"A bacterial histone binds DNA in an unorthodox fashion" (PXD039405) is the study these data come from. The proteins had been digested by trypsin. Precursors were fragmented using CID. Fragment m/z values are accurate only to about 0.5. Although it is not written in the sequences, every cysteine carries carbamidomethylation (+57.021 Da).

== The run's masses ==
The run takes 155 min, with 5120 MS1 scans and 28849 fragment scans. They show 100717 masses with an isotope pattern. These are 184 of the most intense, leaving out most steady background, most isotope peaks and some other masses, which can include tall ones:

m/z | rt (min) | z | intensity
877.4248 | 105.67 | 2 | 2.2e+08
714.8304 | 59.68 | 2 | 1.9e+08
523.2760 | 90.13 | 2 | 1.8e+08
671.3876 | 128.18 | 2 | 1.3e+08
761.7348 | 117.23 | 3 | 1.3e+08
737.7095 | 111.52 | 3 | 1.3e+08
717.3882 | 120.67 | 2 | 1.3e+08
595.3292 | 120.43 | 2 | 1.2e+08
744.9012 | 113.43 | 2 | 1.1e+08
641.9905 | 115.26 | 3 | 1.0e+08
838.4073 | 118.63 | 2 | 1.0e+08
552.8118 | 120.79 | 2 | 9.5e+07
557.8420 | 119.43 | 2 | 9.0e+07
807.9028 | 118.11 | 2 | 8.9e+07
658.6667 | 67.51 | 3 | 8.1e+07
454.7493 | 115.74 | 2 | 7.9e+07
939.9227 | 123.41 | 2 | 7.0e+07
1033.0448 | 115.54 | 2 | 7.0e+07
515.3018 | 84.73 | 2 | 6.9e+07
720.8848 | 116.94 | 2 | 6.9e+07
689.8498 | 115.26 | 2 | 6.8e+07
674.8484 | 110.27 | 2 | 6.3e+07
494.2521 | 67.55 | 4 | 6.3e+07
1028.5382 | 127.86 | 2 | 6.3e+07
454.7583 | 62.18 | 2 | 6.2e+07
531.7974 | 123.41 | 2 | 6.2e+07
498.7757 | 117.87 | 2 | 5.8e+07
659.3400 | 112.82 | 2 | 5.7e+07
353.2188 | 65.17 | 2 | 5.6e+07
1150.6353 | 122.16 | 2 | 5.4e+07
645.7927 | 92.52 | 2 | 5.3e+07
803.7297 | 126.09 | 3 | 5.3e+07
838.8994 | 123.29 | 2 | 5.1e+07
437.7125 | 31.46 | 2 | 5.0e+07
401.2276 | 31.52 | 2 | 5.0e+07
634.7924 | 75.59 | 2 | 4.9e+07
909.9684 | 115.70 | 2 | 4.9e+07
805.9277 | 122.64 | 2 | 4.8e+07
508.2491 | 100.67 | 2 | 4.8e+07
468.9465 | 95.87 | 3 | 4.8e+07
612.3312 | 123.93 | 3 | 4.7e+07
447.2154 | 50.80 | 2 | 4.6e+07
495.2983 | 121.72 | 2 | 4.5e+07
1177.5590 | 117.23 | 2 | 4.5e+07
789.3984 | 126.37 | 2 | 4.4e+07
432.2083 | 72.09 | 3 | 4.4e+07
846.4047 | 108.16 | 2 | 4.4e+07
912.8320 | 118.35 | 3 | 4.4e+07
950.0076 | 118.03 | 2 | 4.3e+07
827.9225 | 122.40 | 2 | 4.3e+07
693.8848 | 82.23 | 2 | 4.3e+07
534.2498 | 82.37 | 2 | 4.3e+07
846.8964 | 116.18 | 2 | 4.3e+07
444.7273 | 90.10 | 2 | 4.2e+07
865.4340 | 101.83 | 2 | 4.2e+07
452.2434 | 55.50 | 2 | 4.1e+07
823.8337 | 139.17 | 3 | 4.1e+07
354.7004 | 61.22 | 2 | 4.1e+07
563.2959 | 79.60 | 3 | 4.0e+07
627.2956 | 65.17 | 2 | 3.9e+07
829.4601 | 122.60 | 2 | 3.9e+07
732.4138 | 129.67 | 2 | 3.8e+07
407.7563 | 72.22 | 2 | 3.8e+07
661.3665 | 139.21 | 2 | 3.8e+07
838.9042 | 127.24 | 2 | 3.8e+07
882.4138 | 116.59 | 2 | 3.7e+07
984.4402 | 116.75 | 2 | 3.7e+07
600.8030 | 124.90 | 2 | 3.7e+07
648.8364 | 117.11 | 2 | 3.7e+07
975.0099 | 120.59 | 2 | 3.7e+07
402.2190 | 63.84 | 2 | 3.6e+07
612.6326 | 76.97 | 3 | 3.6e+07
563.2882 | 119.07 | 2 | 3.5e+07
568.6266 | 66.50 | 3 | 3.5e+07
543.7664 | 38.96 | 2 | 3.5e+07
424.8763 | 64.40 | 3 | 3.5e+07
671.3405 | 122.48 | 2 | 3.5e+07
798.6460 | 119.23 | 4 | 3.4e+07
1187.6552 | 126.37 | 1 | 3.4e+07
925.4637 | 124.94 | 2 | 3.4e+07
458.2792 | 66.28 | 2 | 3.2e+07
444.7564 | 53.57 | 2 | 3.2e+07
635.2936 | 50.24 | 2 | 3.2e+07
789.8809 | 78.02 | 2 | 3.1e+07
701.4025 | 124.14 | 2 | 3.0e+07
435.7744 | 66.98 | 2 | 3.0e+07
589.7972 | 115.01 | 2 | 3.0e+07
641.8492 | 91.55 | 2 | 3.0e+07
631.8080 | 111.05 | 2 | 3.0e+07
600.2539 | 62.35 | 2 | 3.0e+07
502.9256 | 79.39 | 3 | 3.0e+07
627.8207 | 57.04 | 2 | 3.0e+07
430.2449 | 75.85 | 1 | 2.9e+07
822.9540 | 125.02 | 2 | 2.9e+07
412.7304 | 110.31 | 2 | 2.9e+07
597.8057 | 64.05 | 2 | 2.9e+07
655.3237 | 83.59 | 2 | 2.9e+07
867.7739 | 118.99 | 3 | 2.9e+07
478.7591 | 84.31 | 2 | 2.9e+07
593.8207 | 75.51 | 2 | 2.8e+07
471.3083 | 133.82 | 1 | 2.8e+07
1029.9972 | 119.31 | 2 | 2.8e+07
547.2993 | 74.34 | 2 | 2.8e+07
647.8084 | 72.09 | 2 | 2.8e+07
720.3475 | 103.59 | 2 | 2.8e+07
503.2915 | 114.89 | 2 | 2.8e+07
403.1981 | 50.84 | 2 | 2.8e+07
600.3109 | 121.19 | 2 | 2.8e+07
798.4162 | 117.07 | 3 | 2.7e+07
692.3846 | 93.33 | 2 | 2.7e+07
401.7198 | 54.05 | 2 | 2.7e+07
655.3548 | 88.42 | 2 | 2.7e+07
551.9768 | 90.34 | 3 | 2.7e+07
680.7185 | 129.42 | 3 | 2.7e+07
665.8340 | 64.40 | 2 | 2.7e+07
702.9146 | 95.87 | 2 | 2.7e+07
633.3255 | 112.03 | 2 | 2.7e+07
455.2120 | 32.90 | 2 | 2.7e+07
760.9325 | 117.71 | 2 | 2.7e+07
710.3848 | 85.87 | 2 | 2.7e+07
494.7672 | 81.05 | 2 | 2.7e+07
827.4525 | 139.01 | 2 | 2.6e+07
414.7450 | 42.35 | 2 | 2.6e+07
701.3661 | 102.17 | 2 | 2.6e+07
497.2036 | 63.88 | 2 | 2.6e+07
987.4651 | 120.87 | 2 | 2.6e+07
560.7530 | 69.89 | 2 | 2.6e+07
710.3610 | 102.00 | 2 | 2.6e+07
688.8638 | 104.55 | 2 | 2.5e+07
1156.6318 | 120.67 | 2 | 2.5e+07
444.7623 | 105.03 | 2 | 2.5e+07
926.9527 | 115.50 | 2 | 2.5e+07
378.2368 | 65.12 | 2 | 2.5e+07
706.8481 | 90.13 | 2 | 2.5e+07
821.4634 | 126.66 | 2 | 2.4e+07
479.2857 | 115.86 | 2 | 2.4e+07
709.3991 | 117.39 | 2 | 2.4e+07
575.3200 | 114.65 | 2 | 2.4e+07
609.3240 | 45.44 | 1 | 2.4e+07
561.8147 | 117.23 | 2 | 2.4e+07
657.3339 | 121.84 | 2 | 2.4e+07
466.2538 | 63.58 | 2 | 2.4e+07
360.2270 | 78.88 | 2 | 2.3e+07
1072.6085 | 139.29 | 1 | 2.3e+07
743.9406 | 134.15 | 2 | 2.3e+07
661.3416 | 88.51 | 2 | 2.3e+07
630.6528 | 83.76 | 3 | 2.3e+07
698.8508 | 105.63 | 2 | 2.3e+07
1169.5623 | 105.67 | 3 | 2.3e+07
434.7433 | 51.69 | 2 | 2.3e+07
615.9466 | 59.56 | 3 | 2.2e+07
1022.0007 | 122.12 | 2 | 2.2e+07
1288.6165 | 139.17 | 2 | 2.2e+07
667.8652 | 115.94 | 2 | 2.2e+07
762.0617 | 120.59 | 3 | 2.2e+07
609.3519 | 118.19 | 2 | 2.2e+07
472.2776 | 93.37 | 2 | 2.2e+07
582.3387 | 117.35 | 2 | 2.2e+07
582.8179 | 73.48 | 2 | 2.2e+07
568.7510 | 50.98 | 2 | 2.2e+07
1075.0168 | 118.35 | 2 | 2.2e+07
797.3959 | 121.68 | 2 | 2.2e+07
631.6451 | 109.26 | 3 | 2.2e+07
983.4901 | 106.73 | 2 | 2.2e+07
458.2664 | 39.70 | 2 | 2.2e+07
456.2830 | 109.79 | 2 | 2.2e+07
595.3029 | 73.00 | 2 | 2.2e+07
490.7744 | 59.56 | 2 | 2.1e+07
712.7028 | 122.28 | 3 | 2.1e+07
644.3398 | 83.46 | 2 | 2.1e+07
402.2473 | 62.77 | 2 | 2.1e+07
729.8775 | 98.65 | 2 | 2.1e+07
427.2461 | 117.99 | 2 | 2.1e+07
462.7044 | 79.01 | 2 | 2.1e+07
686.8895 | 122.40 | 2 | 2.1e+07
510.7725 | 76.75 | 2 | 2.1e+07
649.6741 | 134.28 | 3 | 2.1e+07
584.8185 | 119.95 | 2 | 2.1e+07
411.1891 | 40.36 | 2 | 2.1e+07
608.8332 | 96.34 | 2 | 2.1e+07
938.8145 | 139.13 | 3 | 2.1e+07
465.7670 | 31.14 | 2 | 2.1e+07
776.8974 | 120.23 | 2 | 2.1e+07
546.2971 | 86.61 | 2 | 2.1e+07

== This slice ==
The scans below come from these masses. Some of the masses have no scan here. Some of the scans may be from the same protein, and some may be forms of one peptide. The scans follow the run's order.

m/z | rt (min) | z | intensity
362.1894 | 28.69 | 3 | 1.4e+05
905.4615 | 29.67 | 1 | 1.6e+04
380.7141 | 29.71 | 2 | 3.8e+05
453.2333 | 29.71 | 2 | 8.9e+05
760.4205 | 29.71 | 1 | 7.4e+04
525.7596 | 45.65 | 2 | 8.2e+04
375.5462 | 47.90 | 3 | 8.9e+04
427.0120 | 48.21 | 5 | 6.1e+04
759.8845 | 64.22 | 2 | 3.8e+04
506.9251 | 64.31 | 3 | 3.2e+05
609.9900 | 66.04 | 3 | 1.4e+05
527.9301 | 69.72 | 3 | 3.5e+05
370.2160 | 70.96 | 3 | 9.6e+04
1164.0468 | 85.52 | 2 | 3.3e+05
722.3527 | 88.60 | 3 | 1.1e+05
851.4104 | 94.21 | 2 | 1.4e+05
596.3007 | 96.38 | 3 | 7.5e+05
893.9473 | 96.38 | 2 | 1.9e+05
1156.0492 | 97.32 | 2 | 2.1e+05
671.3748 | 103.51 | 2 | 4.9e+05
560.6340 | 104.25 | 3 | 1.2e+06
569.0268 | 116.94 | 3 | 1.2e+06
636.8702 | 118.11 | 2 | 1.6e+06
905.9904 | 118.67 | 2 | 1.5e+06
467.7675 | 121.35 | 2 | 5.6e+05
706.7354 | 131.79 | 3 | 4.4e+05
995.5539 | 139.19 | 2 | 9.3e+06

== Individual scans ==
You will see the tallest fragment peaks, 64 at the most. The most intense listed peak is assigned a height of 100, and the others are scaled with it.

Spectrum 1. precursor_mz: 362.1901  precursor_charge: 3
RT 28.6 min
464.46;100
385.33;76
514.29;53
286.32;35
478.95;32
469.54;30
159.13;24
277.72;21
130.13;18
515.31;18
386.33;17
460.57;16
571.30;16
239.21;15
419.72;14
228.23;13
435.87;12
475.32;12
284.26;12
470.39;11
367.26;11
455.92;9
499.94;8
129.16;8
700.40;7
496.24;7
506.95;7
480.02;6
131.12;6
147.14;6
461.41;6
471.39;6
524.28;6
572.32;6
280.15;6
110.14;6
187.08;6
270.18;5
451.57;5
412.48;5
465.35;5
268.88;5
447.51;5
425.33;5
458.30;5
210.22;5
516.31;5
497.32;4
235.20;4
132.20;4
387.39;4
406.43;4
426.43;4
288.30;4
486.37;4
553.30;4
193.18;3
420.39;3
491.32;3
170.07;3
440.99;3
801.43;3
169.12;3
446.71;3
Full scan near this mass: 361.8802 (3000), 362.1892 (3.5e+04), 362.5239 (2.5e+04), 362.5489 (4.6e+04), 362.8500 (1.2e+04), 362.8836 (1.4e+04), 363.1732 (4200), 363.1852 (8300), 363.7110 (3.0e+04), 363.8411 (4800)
Peptide call: RVEEWTHK, probability 99%
From: VTT domain-containing protein (AZI86_15625, A0A150WIH7)
Peak annotations: 147.14 = y1, 284.26 = y2, 571.30 = y4, 286.32 = y4 2+, 464.46 = y7 2+, 514.29 = b4, 801.43 = b6, 469.54 = b7 2+, 130.13 = y1-NH3, 455.92 = y7-H2O 2+, 239.21 = b2-NH3, 228.23 = a2, 129.16 = a1 or y1-H2O, 367.26 = b3-H2O or y3-H2O, 385.33 = y3 or b3, 110.14 = immonium H, 159.13 = immonium W, 515.31 = b4 M+1, 572.32 = y4 M+1

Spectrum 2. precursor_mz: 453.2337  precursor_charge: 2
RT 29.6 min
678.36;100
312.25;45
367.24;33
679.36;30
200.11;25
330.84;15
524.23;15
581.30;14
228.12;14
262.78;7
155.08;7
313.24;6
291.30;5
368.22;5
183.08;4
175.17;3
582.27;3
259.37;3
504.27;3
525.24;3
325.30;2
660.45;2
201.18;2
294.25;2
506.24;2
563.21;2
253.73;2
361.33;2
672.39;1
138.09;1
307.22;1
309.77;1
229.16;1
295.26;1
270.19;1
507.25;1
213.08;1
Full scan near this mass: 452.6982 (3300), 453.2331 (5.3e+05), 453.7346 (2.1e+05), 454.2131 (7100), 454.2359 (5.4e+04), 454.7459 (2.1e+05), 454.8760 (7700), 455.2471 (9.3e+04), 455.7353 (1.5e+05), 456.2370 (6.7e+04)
Peptide call: NLPGPDHR, probability 99%
From: Putative N-acetylneuraminic acid synthetase (neuB, Q6MMF1)
Peak annotations: 175.17 = y1, 312.25 = y2, 524.23 = y4, 262.78 = y4 2+, 581.30 = y5, 291.30 = y5 2+, 678.36 = y6, 228.12 = b2, 325.30 = b3, 660.45 = y6-H2O, 330.84 = y6-H2O 2+, 200.11 = a2, 525.24 = y4 M+1, 582.27 = y5 M+1, 679.36 = y6 M+1

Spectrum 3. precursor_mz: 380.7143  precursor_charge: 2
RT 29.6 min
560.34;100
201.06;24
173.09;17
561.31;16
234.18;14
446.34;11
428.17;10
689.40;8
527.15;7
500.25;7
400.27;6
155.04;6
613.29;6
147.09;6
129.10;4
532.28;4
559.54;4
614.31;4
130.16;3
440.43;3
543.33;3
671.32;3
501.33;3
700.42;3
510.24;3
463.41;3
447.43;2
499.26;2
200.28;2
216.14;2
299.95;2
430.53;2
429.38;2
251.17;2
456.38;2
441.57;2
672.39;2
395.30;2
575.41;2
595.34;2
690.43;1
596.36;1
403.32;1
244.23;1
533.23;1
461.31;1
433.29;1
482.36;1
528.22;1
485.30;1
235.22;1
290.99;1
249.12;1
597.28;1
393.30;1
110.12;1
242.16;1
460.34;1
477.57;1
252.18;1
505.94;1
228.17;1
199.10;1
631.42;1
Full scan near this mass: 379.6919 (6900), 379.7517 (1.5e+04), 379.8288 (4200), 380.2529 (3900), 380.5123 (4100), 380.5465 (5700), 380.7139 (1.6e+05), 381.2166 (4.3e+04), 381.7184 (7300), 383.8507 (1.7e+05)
Peptide call: AENIVSK, probability 99%
From: Putative N-acetylneuraminic acid synthetase (neuB, Q6MMF1)
Peak annotations: 147.09 = y1, 234.18 = y2, 446.34 = y4, 560.34 = y5, 689.40 = y6, 201.06 = b2, 428.17 = b4, 527.15 = b5, 614.31 = b6, 129.10 = y1-H2O, 216.14 = y2-H2O, 543.33 = y5-NH3, 671.32 = y6-H2O, 510.24 = b5-NH3, 173.09 = a2, 400.27 = a4, 499.26 = a5, 447.43 = y4 M+1, 528.22 = b5 M+1, 561.31 = y5 M+1, 690.43 = y6 M+1

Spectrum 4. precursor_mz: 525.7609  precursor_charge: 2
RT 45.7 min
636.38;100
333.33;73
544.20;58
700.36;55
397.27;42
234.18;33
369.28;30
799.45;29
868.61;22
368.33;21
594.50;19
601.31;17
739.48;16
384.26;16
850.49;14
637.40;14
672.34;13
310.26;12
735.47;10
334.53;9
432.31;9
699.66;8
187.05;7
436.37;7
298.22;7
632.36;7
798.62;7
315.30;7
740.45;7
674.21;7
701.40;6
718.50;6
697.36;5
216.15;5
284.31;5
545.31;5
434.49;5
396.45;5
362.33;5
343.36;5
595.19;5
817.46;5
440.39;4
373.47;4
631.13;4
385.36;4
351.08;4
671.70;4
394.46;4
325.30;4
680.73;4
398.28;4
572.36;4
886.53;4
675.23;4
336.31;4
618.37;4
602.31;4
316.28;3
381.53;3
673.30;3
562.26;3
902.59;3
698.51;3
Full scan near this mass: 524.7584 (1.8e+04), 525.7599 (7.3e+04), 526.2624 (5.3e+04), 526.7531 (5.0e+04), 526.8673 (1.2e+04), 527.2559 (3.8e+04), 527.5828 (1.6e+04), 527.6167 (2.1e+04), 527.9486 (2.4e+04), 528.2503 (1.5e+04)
Peptide call: EADVM(+15.99)GVVSK, probability 99%
From: Co-chaperonin GroES (groES, Q6MI28)
Peak annotations: 234.18 = y2, 333.33 = y3, 432.31 = y4, 636.38 = y6, 735.47 = y7, 368.33 = y7 2+, 850.49 = y8, 562.26 = b5, 817.46 = b8, 216.15 = y2-H2O, 315.30 = y3-H2O, 618.37 = y6-H2O, 298.22 = b3-H2O, 397.27 = b4-H2O, 544.20 = b5-H2O, 601.31 = b6-H2O, 700.36 = b7-H2O, 799.45 = b8-H2O, 886.53 = b9-H2O, 398.28 = b4-H2O M+1, 545.31 = b5-H2O M+1, 602.31 = b6-H2O M+1, 637.40 = y6 M+1, 701.40 = b7-H2O M+1

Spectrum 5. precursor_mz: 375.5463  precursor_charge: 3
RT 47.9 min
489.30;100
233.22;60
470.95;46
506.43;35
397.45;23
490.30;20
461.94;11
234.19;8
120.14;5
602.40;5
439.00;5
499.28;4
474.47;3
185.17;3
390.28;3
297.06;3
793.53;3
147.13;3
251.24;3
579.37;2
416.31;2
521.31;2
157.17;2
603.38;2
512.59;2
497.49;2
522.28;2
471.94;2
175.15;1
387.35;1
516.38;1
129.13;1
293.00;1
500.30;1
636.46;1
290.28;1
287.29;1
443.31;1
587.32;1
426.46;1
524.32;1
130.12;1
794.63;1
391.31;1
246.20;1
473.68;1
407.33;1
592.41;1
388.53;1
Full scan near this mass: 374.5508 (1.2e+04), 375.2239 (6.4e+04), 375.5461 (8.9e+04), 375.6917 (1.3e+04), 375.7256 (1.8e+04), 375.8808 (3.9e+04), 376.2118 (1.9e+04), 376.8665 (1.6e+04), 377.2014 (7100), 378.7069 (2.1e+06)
Peptide call: IAM(+15.99)PTAHLVR, probability 99%
From: Co-chaperonin GroES (groES, Q6MI28)
Peak annotations: 233.22 = y6 3+, 793.53 = y7, 397.45 = y7 2+, 470.95 = y8 2+, 506.43 = y9 2+, 185.17 = b2, 461.94 = y8-H2O 2+, 794.63 = y7 M+1

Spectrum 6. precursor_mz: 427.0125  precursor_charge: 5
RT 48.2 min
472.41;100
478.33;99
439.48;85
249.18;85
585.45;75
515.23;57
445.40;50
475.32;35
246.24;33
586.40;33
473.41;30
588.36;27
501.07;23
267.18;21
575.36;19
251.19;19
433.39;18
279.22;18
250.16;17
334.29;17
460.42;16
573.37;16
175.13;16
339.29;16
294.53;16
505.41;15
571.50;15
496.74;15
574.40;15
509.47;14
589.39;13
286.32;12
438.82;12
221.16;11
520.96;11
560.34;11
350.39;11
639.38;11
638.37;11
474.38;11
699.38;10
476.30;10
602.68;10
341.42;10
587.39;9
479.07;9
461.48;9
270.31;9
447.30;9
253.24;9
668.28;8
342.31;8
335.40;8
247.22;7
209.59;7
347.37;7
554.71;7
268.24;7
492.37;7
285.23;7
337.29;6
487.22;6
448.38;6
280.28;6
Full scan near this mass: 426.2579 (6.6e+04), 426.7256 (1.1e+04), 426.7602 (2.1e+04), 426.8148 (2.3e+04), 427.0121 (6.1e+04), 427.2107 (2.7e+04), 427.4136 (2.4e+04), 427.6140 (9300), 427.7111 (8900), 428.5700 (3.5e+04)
Peptide call: no reliable match

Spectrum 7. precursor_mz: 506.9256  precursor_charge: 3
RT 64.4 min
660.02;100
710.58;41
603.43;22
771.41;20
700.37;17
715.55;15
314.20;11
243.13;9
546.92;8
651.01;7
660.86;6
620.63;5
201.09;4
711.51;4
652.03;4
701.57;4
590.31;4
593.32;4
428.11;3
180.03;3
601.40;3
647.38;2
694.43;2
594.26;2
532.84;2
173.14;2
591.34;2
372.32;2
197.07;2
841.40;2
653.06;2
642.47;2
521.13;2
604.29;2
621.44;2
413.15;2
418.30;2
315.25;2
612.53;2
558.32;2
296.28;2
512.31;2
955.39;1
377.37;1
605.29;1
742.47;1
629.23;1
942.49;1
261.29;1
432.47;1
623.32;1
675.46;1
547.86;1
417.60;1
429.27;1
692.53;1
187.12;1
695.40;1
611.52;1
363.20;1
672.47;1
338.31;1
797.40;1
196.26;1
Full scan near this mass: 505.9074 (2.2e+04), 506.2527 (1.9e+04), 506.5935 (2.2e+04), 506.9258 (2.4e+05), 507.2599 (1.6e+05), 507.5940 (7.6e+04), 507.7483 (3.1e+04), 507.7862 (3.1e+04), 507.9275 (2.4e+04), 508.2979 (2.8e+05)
Peptide call: VTILHCTTDYPAK, probability 99%
From: Putative N-acetylneuraminic acid synthetase (neuB, Q6MMF1)
Peak annotations: 593.32 = y5, 694.43 = y6, 546.92 = y9 2+, 603.43 = y10 2+, 660.02 = y11 2+, 710.58 = y12 2+, 314.20 = b3, 173.14 = a2, 695.40 = y6 M+1

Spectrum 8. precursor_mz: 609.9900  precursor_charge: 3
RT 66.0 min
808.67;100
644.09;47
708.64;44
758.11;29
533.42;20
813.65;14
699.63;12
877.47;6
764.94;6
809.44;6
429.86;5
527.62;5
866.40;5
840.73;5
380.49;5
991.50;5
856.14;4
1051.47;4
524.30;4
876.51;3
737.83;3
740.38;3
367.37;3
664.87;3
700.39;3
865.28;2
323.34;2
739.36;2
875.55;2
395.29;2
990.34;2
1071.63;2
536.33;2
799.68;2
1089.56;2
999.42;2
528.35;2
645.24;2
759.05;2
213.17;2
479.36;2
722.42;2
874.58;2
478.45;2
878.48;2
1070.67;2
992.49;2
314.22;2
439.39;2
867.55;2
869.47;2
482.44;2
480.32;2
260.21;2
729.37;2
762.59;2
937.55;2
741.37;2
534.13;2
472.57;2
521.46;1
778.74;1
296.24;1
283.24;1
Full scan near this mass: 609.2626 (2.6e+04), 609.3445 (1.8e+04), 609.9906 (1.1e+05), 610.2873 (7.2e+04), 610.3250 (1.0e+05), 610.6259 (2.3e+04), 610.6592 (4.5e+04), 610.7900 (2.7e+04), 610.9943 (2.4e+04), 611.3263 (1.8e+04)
Peptide call: VLTVEPVQSDDTNVRR, probability 99%
From: ABC-type transporter, periplasmic component (Bd0597, Q6MQ83)
Peak annotations: 323.34 = y5 2+, 875.55 = y7, 644.09 = y11 2+, 708.64 = y12 2+, 758.11 = y13 2+, 808.67 = y14 2+, 865.28 = y15 2+, 866.40 = b8, 533.42 = y14-H2O 3+, 395.29 = b4-H2O, 524.30 = b5-H2O, 740.38 = b14-H2O 2+, 699.63 = y12-H2O 2+ or b13 2+, 867.55 = b8 M+1

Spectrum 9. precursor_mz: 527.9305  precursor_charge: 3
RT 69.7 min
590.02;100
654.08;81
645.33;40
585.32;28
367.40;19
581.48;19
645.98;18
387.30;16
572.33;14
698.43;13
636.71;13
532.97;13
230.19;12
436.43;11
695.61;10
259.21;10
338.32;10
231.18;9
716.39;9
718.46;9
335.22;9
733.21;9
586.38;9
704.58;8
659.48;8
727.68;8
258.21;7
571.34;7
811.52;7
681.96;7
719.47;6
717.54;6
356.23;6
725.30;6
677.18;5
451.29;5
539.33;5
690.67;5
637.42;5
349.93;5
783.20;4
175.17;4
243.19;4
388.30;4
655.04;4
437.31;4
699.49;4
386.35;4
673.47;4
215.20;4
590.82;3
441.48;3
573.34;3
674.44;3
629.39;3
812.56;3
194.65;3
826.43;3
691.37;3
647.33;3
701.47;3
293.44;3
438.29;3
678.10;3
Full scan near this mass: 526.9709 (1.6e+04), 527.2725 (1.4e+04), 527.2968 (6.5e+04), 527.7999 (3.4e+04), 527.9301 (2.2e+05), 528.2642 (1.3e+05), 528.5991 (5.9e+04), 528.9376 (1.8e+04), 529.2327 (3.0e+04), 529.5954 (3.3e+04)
Peptide call: QFQNAFISEEGRR, probability 99%
From: Putative N-acetylneuraminic acid synthetase (neuB, Q6MMF1)
Peak annotations: 175.17 = y1, 733.21 = y6, 367.40 = y6 2+, 532.97 = y9 2+, 590.02 = y10 2+, 654.08 = y11 2+, 436.43 = y11 3+, 704.58 = b12 2+, 572.33 = b5-NH3, 695.61 = b12-H2O 2+, 259.21 = b2-NH3 or y4 2+, 718.46 = y12-H2O 2+ or b6-H2O, 573.34 = b5-NH3 M+1

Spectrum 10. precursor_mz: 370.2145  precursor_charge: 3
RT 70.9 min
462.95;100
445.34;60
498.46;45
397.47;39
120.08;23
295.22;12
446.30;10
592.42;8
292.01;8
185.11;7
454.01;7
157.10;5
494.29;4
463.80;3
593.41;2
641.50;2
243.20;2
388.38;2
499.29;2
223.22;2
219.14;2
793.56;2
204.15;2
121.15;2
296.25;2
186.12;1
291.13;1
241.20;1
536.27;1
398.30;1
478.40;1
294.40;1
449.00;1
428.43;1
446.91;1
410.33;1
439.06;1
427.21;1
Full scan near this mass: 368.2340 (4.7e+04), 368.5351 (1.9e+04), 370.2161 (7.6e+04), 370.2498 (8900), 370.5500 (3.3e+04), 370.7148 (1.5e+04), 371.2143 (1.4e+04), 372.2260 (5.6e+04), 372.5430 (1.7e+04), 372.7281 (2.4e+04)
Relative to scan 5, this peptide measures about 16.00 Da lighter. The peaks in common include that scan's b2 and y7 2+. Shifted by that mass, divided by the ion's charge: that scan's y8 2+ to 462.95, y9 2+ to 498.46.
Peptide call: IAMPTAHLVR, probability 85%
From: Co-chaperonin GroES (groES, Q6MI28)
Peak annotations: 397.47 = y7 2+, 462.95 = y8 2+, 498.46 = y9 2+, 185.11 = b2, 388.38 = y7-H2O 2+

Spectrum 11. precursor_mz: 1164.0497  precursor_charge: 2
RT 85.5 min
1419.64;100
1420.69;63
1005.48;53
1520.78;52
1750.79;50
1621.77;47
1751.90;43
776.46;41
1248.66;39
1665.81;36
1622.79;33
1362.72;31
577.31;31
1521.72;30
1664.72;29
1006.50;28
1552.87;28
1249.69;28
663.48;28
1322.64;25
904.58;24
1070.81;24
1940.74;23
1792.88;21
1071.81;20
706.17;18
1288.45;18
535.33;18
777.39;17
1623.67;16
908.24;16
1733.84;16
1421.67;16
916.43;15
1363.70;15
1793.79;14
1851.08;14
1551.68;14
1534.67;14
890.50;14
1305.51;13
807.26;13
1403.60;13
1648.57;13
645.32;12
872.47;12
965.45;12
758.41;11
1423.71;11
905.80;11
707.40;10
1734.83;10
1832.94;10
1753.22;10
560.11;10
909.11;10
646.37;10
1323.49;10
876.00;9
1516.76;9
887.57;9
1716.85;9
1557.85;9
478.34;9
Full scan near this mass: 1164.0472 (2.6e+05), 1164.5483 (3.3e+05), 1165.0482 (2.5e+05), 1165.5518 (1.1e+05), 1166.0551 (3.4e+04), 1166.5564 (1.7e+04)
Peptide call: ADYQVETTGNNETQLQM(+15.99)IQK, probability 99%
From: Putative N-acetylneuraminic acid synthetase (neuB, Q6MMF1)
Peak annotations: 535.33 = y4, 663.48 = y5, 776.46 = y6, 904.58 = y7, 1005.48 = y8, 1248.66 = y10, 1362.72 = y11, 1419.64 = y12, 1520.78 = y13, 1621.77 = y14, 1750.79 = y15, 876.00 = y15 2+, 478.34 = b4, 577.31 = b5, 706.17 = b6, 807.26 = b7, 908.24 = b8, 965.45 = b9, 1322.64 = b12, 1423.71 = b13, 1551.68 = b14, 1664.72 = b15, 1792.88 = b16, 645.32 = y5-H2O, 758.41 = y6-H2O, 887.57 = y7-NH3, 1733.84 = y15-NH3, 1832.94 = y16-NH3, 560.11 = b5-NH3, 890.50 = b8-H2O, 1305.51 = b12-NH3, 1534.67 = b14-NH3, 777.39 = y6 M+1, 909.11 = b8 M+1, 1006.50 = y8 M+1, 1249.69 = y10 M+1, 1323.49 = b12 M+1, 1363.70 = y11 M+1, 1420.69 = y12 M+1, 1521.72 = y13 M+1, 1622.79 = y14 M+1, 1665.81 = b15 M+1, 1734.83 = y15-NH3 M+1, 1751.90 = y15 M+1, 1793.79 = b16 M+1

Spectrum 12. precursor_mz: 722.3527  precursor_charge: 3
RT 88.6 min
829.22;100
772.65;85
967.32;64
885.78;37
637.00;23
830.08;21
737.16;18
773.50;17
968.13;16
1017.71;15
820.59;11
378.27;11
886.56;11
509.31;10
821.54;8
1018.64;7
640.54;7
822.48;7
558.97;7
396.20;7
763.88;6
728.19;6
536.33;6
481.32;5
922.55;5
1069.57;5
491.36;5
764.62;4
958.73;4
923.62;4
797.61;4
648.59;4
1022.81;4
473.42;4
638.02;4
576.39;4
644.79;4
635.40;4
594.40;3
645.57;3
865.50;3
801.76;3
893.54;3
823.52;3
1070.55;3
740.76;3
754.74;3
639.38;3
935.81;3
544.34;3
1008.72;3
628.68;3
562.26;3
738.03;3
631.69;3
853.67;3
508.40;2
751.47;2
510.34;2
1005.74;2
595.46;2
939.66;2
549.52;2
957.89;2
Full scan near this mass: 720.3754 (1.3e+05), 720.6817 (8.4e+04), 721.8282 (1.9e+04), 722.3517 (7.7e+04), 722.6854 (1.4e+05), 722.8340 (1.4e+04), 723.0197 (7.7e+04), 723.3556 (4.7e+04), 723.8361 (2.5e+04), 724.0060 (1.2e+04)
Peptide call: MTYIIAEAGVNHNGSLEM(+15.99)AK, probability 99%
From: Putative N-acetylneuraminic acid synthetase (neuB, Q6MMF1)
Peak annotations: 751.47 = y7, 558.97 = y10 2+, 637.00 = y12 2+, 737.16 = y14 2+, 772.65 = y15 2+, 829.22 = y16 2+, 885.78 = y17 2+, 967.32 = y18 2+, 1017.71 = y19 2+, 396.20 = b3, 509.31 = b4, 893.54 = b8, 378.27 = b3-H2O, 510.34 = b4 M+1

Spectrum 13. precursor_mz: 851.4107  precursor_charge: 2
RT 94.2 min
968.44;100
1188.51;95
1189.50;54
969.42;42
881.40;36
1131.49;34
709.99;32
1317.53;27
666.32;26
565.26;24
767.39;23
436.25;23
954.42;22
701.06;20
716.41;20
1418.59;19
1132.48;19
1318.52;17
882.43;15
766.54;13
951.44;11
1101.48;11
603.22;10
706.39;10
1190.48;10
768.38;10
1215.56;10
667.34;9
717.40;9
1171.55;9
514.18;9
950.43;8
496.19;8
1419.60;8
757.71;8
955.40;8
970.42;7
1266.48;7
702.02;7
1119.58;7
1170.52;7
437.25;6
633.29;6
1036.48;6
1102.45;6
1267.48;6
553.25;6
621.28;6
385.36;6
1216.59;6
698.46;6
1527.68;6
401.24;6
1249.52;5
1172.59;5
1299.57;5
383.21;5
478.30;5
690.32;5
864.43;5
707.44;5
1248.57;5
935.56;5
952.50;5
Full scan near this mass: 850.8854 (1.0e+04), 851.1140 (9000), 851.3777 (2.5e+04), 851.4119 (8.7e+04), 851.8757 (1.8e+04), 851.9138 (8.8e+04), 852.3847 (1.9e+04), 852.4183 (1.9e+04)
Peptide call: LGITEGYSNTTEFNR, probability 99%
From: ABC-type transporter, periplasmic component (Bd0597, Q6MQ83)
Peak annotations: 436.25 = y3, 565.26 = y4, 666.32 = y5, 767.39 = y6, 881.40 = y7, 968.44 = y8, 1131.49 = y9, 1188.51 = y10, 1317.53 = y11, 1418.59 = y12, 709.99 = y12 2+, 766.54 = y13 2+, 385.36 = b4, 514.18 = b5, 935.56 = b9, 1036.48 = b10, 1266.48 = b12, 1527.68 = b14, 864.43 = y7-NH3, 950.43 = y8-H2O, 951.44 = y8-NH3, 1170.52 = y10-H2O, 1171.55 = y10-NH3, 1299.57 = y11-H2O, 496.19 = b5-H2O, 553.25 = b6-H2O, 716.41 = b7-H2O, 1119.58 = b11-H2O, 1248.57 = b12-H2O, 1249.52 = b12-NH3, 706.39 = a7, 437.25 = y3 M+1, 667.34 = y5 M+1, 717.40 = b7-H2O M+1, 768.38 = y6 M+1, 882.43 = y7 M+1, 952.50 = y8-NH3 M+1, 969.42 = y8 M+1, 1132.48 = y9 M+1, 1172.59 = y10-NH3 M+1, 1189.50 = y10 M+1, 1267.48 = b12 M+1, 1318.52 = y11 M+1, 1419.60 = y12 M+1

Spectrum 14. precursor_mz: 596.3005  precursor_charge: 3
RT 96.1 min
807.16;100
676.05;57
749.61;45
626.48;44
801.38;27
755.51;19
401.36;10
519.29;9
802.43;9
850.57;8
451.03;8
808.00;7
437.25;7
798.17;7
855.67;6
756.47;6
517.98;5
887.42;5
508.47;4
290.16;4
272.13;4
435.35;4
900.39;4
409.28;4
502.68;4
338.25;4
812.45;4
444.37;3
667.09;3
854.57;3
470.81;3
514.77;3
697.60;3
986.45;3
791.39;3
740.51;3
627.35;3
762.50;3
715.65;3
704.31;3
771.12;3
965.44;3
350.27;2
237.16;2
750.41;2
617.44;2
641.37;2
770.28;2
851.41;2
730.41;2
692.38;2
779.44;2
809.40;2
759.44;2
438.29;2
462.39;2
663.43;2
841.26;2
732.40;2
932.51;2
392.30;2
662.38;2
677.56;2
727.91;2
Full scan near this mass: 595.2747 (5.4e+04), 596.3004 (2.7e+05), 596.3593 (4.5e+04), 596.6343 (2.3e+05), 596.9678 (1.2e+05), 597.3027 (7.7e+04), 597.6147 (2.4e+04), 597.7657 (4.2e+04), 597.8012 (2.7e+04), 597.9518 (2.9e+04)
Peptide call: SSDFVTLHVPETPETK, probability 99%
From: D-3-phosphoglycerate dehydrogenase (serA, Q6MJ91)
Peak annotations: 704.31 = y6, 801.38 = y7, 401.36 = y7 2+, 900.39 = y8, 519.29 = y9 2+, 626.48 = y11 2+, 676.05 = y12 2+, 749.61 = y13 2+, 807.16 = y14 2+, 850.57 = y15 2+, 290.16 = b3, 437.25 = b4, 887.42 = b8, 444.37 = b8 2+, 986.45 = b9, 272.13 = b3-H2O, 438.29 = b4 M+1, 802.43 = y7 M+1

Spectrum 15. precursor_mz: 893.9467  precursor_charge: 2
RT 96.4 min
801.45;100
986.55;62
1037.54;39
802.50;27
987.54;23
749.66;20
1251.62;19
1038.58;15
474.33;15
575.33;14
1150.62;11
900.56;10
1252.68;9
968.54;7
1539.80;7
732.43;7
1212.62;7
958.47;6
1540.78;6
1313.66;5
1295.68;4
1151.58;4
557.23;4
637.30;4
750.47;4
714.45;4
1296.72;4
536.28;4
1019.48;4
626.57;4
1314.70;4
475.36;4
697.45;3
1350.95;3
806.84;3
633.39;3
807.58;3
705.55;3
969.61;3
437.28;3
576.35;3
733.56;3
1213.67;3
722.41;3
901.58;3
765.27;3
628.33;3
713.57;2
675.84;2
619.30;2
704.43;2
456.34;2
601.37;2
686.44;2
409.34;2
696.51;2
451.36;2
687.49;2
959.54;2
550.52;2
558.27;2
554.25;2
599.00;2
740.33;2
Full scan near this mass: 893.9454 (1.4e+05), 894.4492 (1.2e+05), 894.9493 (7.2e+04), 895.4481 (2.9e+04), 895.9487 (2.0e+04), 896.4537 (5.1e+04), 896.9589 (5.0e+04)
The same neutral mass as scan 14, in a different charge state and at about the same time. Recurring here: that scan's b4, b9, y6, y7, y8 and y13 2+.
Peptide call: SSDFVTLHVPETPETK, probability 99%
From: D-3-phosphoglycerate dehydrogenase (serA, Q6MJ91)
Peak annotations: 474.33 = y4, 575.33 = y5, 704.43 = y6, 801.45 = y7, 900.56 = y8, 1037.54 = y9, 1150.62 = y10, 1251.62 = y11, 749.66 = y13 2+, 437.28 = b4, 536.28 = b5, 637.30 = b6, 986.55 = b9, 1212.62 = b11, 1313.66 = b12, 1539.80 = b14, 456.34 = y4-H2O, 557.23 = y5-H2O, 686.44 = y6-H2O, 1019.48 = y9-H2O, 619.30 = b6-H2O, 732.43 = b7-H2O, 968.54 = b9-H2O, 1295.68 = b12-H2O, 722.41 = a7, 475.36 = y4 M+1, 576.35 = y5 M+1, 733.56 = b7-H2O M+1, 802.50 = y7 M+1, 901.58 = y8 M+1, 969.61 = b9-H2O M+1, 987.54 = b9 M+1, 1038.58 = y9 M+1, 1151.58 = y10 M+1, 1213.67 = b11 M+1, 1252.68 = y11 M+1, 1296.72 = b12-H2O M+1, 1314.70 = b12 M+1, 1540.78 = b14 M+1

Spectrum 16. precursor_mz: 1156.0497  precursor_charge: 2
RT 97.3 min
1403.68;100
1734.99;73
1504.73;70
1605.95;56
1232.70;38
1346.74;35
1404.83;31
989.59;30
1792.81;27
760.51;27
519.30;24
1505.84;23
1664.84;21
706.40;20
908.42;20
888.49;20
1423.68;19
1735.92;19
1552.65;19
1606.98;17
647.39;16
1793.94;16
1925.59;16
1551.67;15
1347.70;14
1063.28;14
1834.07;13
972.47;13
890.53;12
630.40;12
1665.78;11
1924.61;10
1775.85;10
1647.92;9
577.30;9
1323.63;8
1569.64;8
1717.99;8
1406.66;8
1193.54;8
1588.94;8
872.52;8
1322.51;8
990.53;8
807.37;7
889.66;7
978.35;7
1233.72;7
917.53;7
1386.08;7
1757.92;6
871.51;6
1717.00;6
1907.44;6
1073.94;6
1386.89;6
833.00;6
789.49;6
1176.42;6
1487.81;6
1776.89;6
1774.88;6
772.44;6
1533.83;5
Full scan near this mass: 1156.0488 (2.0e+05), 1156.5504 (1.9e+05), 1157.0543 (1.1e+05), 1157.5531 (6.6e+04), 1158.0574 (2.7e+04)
Relative to scan 11, this peptide measures about 16.00 Da lighter. Shared peaks include that scan's b6, b7, b8, b12, b13, b14, b15 and b16. Shifted by that mass: scan 11's y4 to 519.30, y5 to 647.39, y6 to 760.51, y7 to 888.49, y8 to 989.59.
Peptide call: ADYQVETTGNNETQLQMIQK, probability 99%
From: Putative N-acetylneuraminic acid synthetase (neuB, Q6MMF1)
Peak annotations: 519.30 = y4, 647.39 = y5, 760.51 = y6, 888.49 = y7, 989.59 = y8, 1232.70 = y10, 1346.74 = y11, 1403.68 = y12, 1504.73 = y13, 1605.95 = y14, 1734.99 = y15, 1834.07 = y16, 917.53 = y16 2+, 1063.28 = y18 2+, 577.30 = b5, 706.40 = b6, 807.37 = b7, 908.42 = b8, 1193.54 = b11, 1322.51 = b12, 1423.68 = b13, 1551.67 = b14, 1664.84 = b15, 1792.81 = b16, 630.40 = y5-NH3, 871.51 = y7-NH3, 1487.81 = y13-NH3, 1717.00 = y15-H2O, 789.49 = b7-H2O, 890.53 = b8-H2O, 1176.42 = b11-NH3, 1406.66 = b13-NH3, 1533.83 = b14-H2O, 1774.88 = b16-H2O, 1775.85 = b16-NH3, 972.47 = y8-NH3 or y17-H2O 2+, 889.66 = y7 M+1, 990.53 = y8 M+1, 1233.72 = y10 M+1, 1347.70 = y11 M+1, 1404.83 = y12 M+1, 1505.84 = y13 M+1, 1606.98 = y14 M+1, 1665.78 = b15 M+1, 1735.92 = y15 M+1, 1776.89 = b16-NH3 M+1, 1793.94 = b16 M+1

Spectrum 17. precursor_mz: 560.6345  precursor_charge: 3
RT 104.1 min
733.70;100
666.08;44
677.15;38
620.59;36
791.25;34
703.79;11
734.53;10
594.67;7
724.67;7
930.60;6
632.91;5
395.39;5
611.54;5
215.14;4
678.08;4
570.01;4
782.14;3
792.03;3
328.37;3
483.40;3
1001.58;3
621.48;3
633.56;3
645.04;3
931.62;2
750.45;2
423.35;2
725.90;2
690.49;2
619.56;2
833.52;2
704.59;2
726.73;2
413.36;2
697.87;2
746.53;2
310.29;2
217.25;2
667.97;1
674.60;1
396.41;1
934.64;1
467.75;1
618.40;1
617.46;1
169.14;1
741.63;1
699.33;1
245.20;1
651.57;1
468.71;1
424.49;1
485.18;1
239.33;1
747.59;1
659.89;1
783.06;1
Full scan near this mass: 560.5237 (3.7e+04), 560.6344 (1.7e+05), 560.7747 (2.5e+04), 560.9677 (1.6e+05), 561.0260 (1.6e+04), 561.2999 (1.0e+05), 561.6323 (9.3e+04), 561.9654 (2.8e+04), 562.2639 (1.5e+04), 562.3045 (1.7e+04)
Peptide call: VDLITHAPSEDELLK, probability 99%
From: D-3-phosphoglycerate dehydrogenase (serA, Q6MJ91)
Peak annotations: 930.60 = y8, 1001.58 = y9, 570.01 = y10 2+, 620.59 = y11 2+, 677.15 = y12 2+, 733.70 = y13 2+, 791.25 = y14 2+, 215.14 = b2, 328.37 = b3, 750.45 = b7, 611.54 = y11-H2O 2+, 724.67 = y13-H2O 2+, 782.14 = y14-H2O 2+, 423.35 = b4-H2O, 931.62 = y8 M+1

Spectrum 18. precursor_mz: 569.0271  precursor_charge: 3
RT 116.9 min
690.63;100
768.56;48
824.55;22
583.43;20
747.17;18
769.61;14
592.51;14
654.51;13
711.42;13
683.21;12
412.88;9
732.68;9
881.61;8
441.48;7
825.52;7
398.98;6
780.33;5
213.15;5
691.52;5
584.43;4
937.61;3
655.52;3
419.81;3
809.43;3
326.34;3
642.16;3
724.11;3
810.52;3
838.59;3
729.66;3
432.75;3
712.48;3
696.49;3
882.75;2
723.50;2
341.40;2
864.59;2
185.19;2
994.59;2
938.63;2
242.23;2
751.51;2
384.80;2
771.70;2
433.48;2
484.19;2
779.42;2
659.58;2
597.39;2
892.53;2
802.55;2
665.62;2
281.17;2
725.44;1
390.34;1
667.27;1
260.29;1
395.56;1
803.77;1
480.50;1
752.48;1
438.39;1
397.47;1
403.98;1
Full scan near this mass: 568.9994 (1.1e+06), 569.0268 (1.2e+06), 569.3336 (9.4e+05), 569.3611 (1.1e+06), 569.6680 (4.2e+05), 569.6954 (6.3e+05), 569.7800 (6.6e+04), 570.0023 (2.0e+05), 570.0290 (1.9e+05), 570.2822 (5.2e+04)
Peptide call: LKVPSGEIINAPLLLK, probability 99%
From: Putative N-acetylneuraminic acid synthetase (neuB, Q6MMF1)
Peak annotations: 583.43 = y5, 654.51 = y6, 768.56 = y7, 881.61 = y8, 441.48 = y8 2+, 994.59 = y9, 683.21 = y13 2+, 732.68 = y14 2+, 341.40 = b3, 711.42 = b7, 824.55 = b8, 412.88 = b8 2+, 937.61 = b9, 751.51 = y7-NH3, 864.59 = y8-NH3, 584.43 = y5 M+1, 655.52 = y6 M+1, 712.48 = b7 M+1, 752.48 = y7-NH3 M+1, 769.61 = y7 M+1, 825.52 = b8 M+1, 882.75 = y8 M+1, 938.63 = b9 M+1

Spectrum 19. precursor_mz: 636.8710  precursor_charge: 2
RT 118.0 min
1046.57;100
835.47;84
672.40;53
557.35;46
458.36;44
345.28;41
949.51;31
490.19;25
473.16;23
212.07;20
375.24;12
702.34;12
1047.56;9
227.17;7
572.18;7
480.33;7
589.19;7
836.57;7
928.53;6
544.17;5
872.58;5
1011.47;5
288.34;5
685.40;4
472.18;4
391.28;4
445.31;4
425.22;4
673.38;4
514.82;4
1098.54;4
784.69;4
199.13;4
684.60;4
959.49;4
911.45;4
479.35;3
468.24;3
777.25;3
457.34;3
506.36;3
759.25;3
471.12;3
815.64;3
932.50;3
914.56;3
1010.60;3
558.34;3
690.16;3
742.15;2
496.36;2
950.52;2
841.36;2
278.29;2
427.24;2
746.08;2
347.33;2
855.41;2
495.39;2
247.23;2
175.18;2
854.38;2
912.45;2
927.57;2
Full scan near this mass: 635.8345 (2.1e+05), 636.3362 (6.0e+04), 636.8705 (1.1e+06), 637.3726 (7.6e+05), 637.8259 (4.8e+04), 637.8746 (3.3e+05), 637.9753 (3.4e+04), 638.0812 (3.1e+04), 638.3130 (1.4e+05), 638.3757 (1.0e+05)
Peptide call: ILPNYDVLGIR, probability 70%; else LLPNYDVLGIR, probability 30%
These differ only by I and L, which have the same mass.
From: D-3-phosphoglycerate dehydrogenase (serA, Q6MJ91)
Peak annotations, taking the likeliest candidate: 175.18 = y1, 288.34 = y2, 345.28 = y3, 458.36 = y4, 557.35 = y5, 672.40 = y6, 835.47 = y7, 949.51 = y8, 1046.57 = y9, 227.17 = b2, 928.53 = b8, 1098.54 = b10, 932.50 = y8-NH3, 911.45 = b8-NH3, 199.13 = a2, 558.34 = y5 M+1, 673.38 = y6 M+1, 836.57 = y7 M+1, 912.45 = b8-NH3 M+1, 950.52 = y8 M+1, 1047.56 = y9 M+1

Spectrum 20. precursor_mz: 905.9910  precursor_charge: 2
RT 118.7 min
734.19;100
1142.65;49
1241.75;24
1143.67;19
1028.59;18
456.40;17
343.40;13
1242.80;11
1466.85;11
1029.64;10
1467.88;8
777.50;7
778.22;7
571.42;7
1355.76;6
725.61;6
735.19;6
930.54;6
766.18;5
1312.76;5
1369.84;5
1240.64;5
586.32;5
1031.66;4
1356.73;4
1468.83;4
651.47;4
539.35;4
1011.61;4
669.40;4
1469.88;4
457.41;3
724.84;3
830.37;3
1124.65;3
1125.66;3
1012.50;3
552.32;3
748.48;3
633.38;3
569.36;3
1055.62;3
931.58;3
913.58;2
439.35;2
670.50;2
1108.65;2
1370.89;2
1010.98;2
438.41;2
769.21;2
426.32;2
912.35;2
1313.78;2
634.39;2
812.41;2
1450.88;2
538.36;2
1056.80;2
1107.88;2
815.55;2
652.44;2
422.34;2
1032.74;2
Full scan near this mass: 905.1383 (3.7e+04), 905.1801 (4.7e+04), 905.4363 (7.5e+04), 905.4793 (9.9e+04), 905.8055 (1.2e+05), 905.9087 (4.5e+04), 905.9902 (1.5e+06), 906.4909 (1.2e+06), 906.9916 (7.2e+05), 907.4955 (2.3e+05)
Peptide call: IGSSPGAVNFPNVDLPVK, probability 99%
From: D-3-phosphoglycerate dehydrogenase (serA, Q6MJ91)
Peak annotations: 343.40 = y3, 456.40 = y4, 571.42 = y5, 670.50 = y6, 1028.59 = y9, 1142.65 = y10, 1241.75 = y11, 1312.76 = y12, 1369.84 = y13, 1466.85 = y14, 734.19 = y14 2+, 777.50 = y15 2+, 669.40 = b8, 930.54 = b10, 1240.64 = b13, 1355.76 = b14, 1468.83 = b15, 438.41 = y4-H2O, 439.35 = y4-NH3, 1011.61 = y9-NH3, 552.32 = b7-H2O, 651.47 = b8-H2O, 913.58 = b10-NH3, 1450.88 = b15-H2O, 457.41 = y4 M+1, 931.58 = b10 M+1, 1012.50 = y9-NH3 M+1, 1029.64 = y9 M+1, 1143.67 = y10 M+1, 1242.80 = y11 M+1, 1313.78 = y12 M+1, 1356.73 = b14 M+1, 1370.89 = y13 M+1, 1467.88 = y14 M+1, 1469.88 = b15 M+1

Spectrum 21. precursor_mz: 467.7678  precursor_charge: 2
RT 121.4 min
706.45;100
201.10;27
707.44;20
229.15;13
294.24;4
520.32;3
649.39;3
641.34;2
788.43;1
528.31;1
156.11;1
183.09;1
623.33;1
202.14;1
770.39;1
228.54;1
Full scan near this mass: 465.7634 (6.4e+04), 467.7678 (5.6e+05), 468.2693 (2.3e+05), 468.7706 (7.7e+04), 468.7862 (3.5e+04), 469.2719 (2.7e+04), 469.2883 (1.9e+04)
Peptide call: DIGELIFK, probability 50%; else DLGELIFK, probability 50%
These differ only by I and L, which have the same mass.
From: Uncharacterized protein (Bd2306, Q6MKS7)
Peak annotations, taking the likeliest candidate: 294.24 = y2, 520.32 = y4, 649.39 = y5, 706.45 = y6, 229.15 = b2, 528.31 = b5, 641.34 = b6, 788.43 = b7, 623.33 = b6-H2O, 770.39 = b7-H2O, 201.10 = a2, 707.44 = y6 M+1

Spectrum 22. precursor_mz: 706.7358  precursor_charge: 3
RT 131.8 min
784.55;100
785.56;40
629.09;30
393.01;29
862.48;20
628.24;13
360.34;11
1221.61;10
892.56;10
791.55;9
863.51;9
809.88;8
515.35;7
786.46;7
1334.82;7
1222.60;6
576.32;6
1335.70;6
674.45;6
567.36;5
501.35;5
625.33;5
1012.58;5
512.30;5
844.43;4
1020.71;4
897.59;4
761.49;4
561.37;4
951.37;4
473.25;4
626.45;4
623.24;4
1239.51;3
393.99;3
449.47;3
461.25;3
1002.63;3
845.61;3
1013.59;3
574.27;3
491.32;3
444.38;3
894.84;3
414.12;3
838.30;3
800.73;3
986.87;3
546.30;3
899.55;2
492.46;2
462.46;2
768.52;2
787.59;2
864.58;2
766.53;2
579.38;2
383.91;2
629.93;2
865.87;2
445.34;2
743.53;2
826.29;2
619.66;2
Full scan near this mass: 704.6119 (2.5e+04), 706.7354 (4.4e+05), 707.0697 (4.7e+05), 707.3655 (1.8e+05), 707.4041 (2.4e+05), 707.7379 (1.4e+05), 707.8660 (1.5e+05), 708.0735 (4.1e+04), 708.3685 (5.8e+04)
Peptide call: KGIDFLSTPFDIPSVGLLAK, probability 99%
From: Putative N-acetylneuraminic acid synthetase (neuB, Q6MMF1)
Peak annotations: 444.38 = y4, 501.35 = y5, 784.55 = y8, 393.01 = y8 2+, 897.59 = y9, 1012.58 = y10, 629.09 = y12 2+, 561.37 = b5, 674.45 = b6, 761.49 = b7, 862.48 = b8, 1221.61 = b11, 1334.82 = b12, 766.53 = y8-H2O, 785.56 = y8 M+1, 863.51 = b8 M+1, 1013.59 = y10 M+1, 1222.60 = b11 M+1, 1335.70 = b12 M+1

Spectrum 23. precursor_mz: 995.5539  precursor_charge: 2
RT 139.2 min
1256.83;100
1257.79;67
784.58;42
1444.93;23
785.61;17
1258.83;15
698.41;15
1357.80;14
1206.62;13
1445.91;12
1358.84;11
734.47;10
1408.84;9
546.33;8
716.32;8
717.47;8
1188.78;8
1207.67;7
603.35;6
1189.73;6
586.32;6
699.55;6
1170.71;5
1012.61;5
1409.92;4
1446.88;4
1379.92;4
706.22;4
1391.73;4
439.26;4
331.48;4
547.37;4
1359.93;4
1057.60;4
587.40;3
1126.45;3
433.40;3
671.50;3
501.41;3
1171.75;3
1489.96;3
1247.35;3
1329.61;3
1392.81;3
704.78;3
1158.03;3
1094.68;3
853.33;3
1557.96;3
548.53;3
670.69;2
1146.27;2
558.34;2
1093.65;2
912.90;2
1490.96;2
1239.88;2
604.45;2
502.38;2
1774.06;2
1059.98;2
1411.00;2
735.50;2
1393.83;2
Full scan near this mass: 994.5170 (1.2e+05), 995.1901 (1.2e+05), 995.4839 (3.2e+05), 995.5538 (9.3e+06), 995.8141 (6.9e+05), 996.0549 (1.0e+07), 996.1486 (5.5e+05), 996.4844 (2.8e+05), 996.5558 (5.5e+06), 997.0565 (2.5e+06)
Against scan 22, the neutral mass is about 128.09 Da lighter. Shared peaks include scan 22's y5, y8 and y10. Moved by the same mass: that scan's b5 to 433.40 (b4 here), b6 to 546.33 (b5 here), b8 to 734.47 (b7 here), b11 to 1093.65 (b10 here), b12 to 1206.62 (b11 here).
Peptide call: GIDFLSTPFDIPSVGLLAK, probability 99%
From: Putative N-acetylneuraminic acid synthetase (neuB, Q6MMF1)
Peak annotations: 501.41 = y5, 784.58 = y8, 1012.61 = y10, 1256.83 = y12, 1357.80 = y13, 1444.93 = y14, 1557.96 = y15, 433.40 = b4, 546.33 = b5, 734.47 = b7, 1093.65 = b10, 1206.62 = b11, 1489.96 = b14, 716.32 = b7-H2O, 1188.78 = b11-H2O, 547.37 = b5 M+1, 735.50 = b7 M+1, 785.61 = y8 M+1, 1189.73 = b11-H2O M+1, 1207.67 = b11 M+1, 1257.79 = y12 M+1, 1358.84 = y13 M+1, 1445.91 = y14 M+1, 1490.96 = b14 M+1

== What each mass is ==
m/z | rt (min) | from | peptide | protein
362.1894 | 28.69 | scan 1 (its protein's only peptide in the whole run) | RVEEWTHK | VTT domain-containing protein (A0A150WIH7) (rests on one peptide)
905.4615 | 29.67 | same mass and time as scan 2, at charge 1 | NLPGPDHR | neuB
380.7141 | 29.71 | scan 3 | AENIVSK | neuB
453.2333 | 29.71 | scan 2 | NLPGPDHR | neuB
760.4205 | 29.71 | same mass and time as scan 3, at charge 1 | AENIVSK | neuB
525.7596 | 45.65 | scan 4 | EADVM(+15.99)GVVSK | groES
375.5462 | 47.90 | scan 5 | IAM(+15.99)PTAHLVR | groES
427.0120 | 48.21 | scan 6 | unknown | -
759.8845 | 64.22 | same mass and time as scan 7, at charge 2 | VTILHCTTDYPAK | neuB
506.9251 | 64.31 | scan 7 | VTILHCTTDYPAK | neuB
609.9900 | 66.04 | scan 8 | VLTVEPVQSDDTNVRR | ABC-type transporter, periplasmic component (Q6MQ83)
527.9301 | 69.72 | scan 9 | QFQNAFISEEGRR | neuB
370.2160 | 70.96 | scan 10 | IAMPTAHLVR | groES
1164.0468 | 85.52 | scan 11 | ADYQVETTGNNETQLQM(+15.99)IQK | neuB
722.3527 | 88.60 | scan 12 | MTYIIAEAGVNHNGSLEM(+15.99)AK | neuB
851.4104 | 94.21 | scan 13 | LGITEGYSNTTEFNR | ABC-type transporter, periplasmic component (Q6MQ83)
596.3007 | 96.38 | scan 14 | SSDFVTLHVPETPETK | serA
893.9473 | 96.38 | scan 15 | SSDFVTLHVPETPETK | serA
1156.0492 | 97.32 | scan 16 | ADYQVETTGNNETQLQMIQK | neuB
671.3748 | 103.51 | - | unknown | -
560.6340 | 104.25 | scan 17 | VDLITHAPSEDELLK | serA
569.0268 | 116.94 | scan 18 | LKVPSGEIINAPLLLK | neuB
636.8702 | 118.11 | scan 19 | ILPNYDVLGIR (I or L uncertain) | serA
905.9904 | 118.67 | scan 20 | IGSSPGAVNFPNVDLPVK | serA
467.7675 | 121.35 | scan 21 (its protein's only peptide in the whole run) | DIGELIFK (I or L uncertain) | Uncharacterized protein (Q6MKS7) (rests on one peptide)
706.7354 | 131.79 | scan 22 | KGIDFLSTPFDIPSVGLLAK | neuB
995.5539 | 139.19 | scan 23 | GIDFLSTPFDIPSVGLLAK | neuB

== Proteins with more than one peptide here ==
- Scans 2, 3, 7, 9, 11, 12, 16, 18, 22 and 23: 9 peptides of Putative N-acetylneuraminic acid synthetase (neuB, Q6MMF1). These scans cover residues 1-20, 41-47, 52-71, 89-108, 115-130, 172-184, 190-202 and 254-261 of its 356 residues.
- Scans 4, 5 and 10: 2 peptides of Co-chaperonin GroES (groES, Q6MI28). These scans cover residues 106-115 and 215-224 of its 224 residues.
- Scans 8 and 13: 2 peptides of ABC-type transporter, periplasmic component (Bd0597, Q6MQ83). These scans cover residues 128-142 and 148-163 of its 246 residues.
- Scans 14, 15, 17, 19 and 20: 4 peptides of D-3-phosphoglycerate dehydrogenase (serA, Q6MJ91). These scans cover residues 27-52, 195-210 and 310-327 of its 401 residues.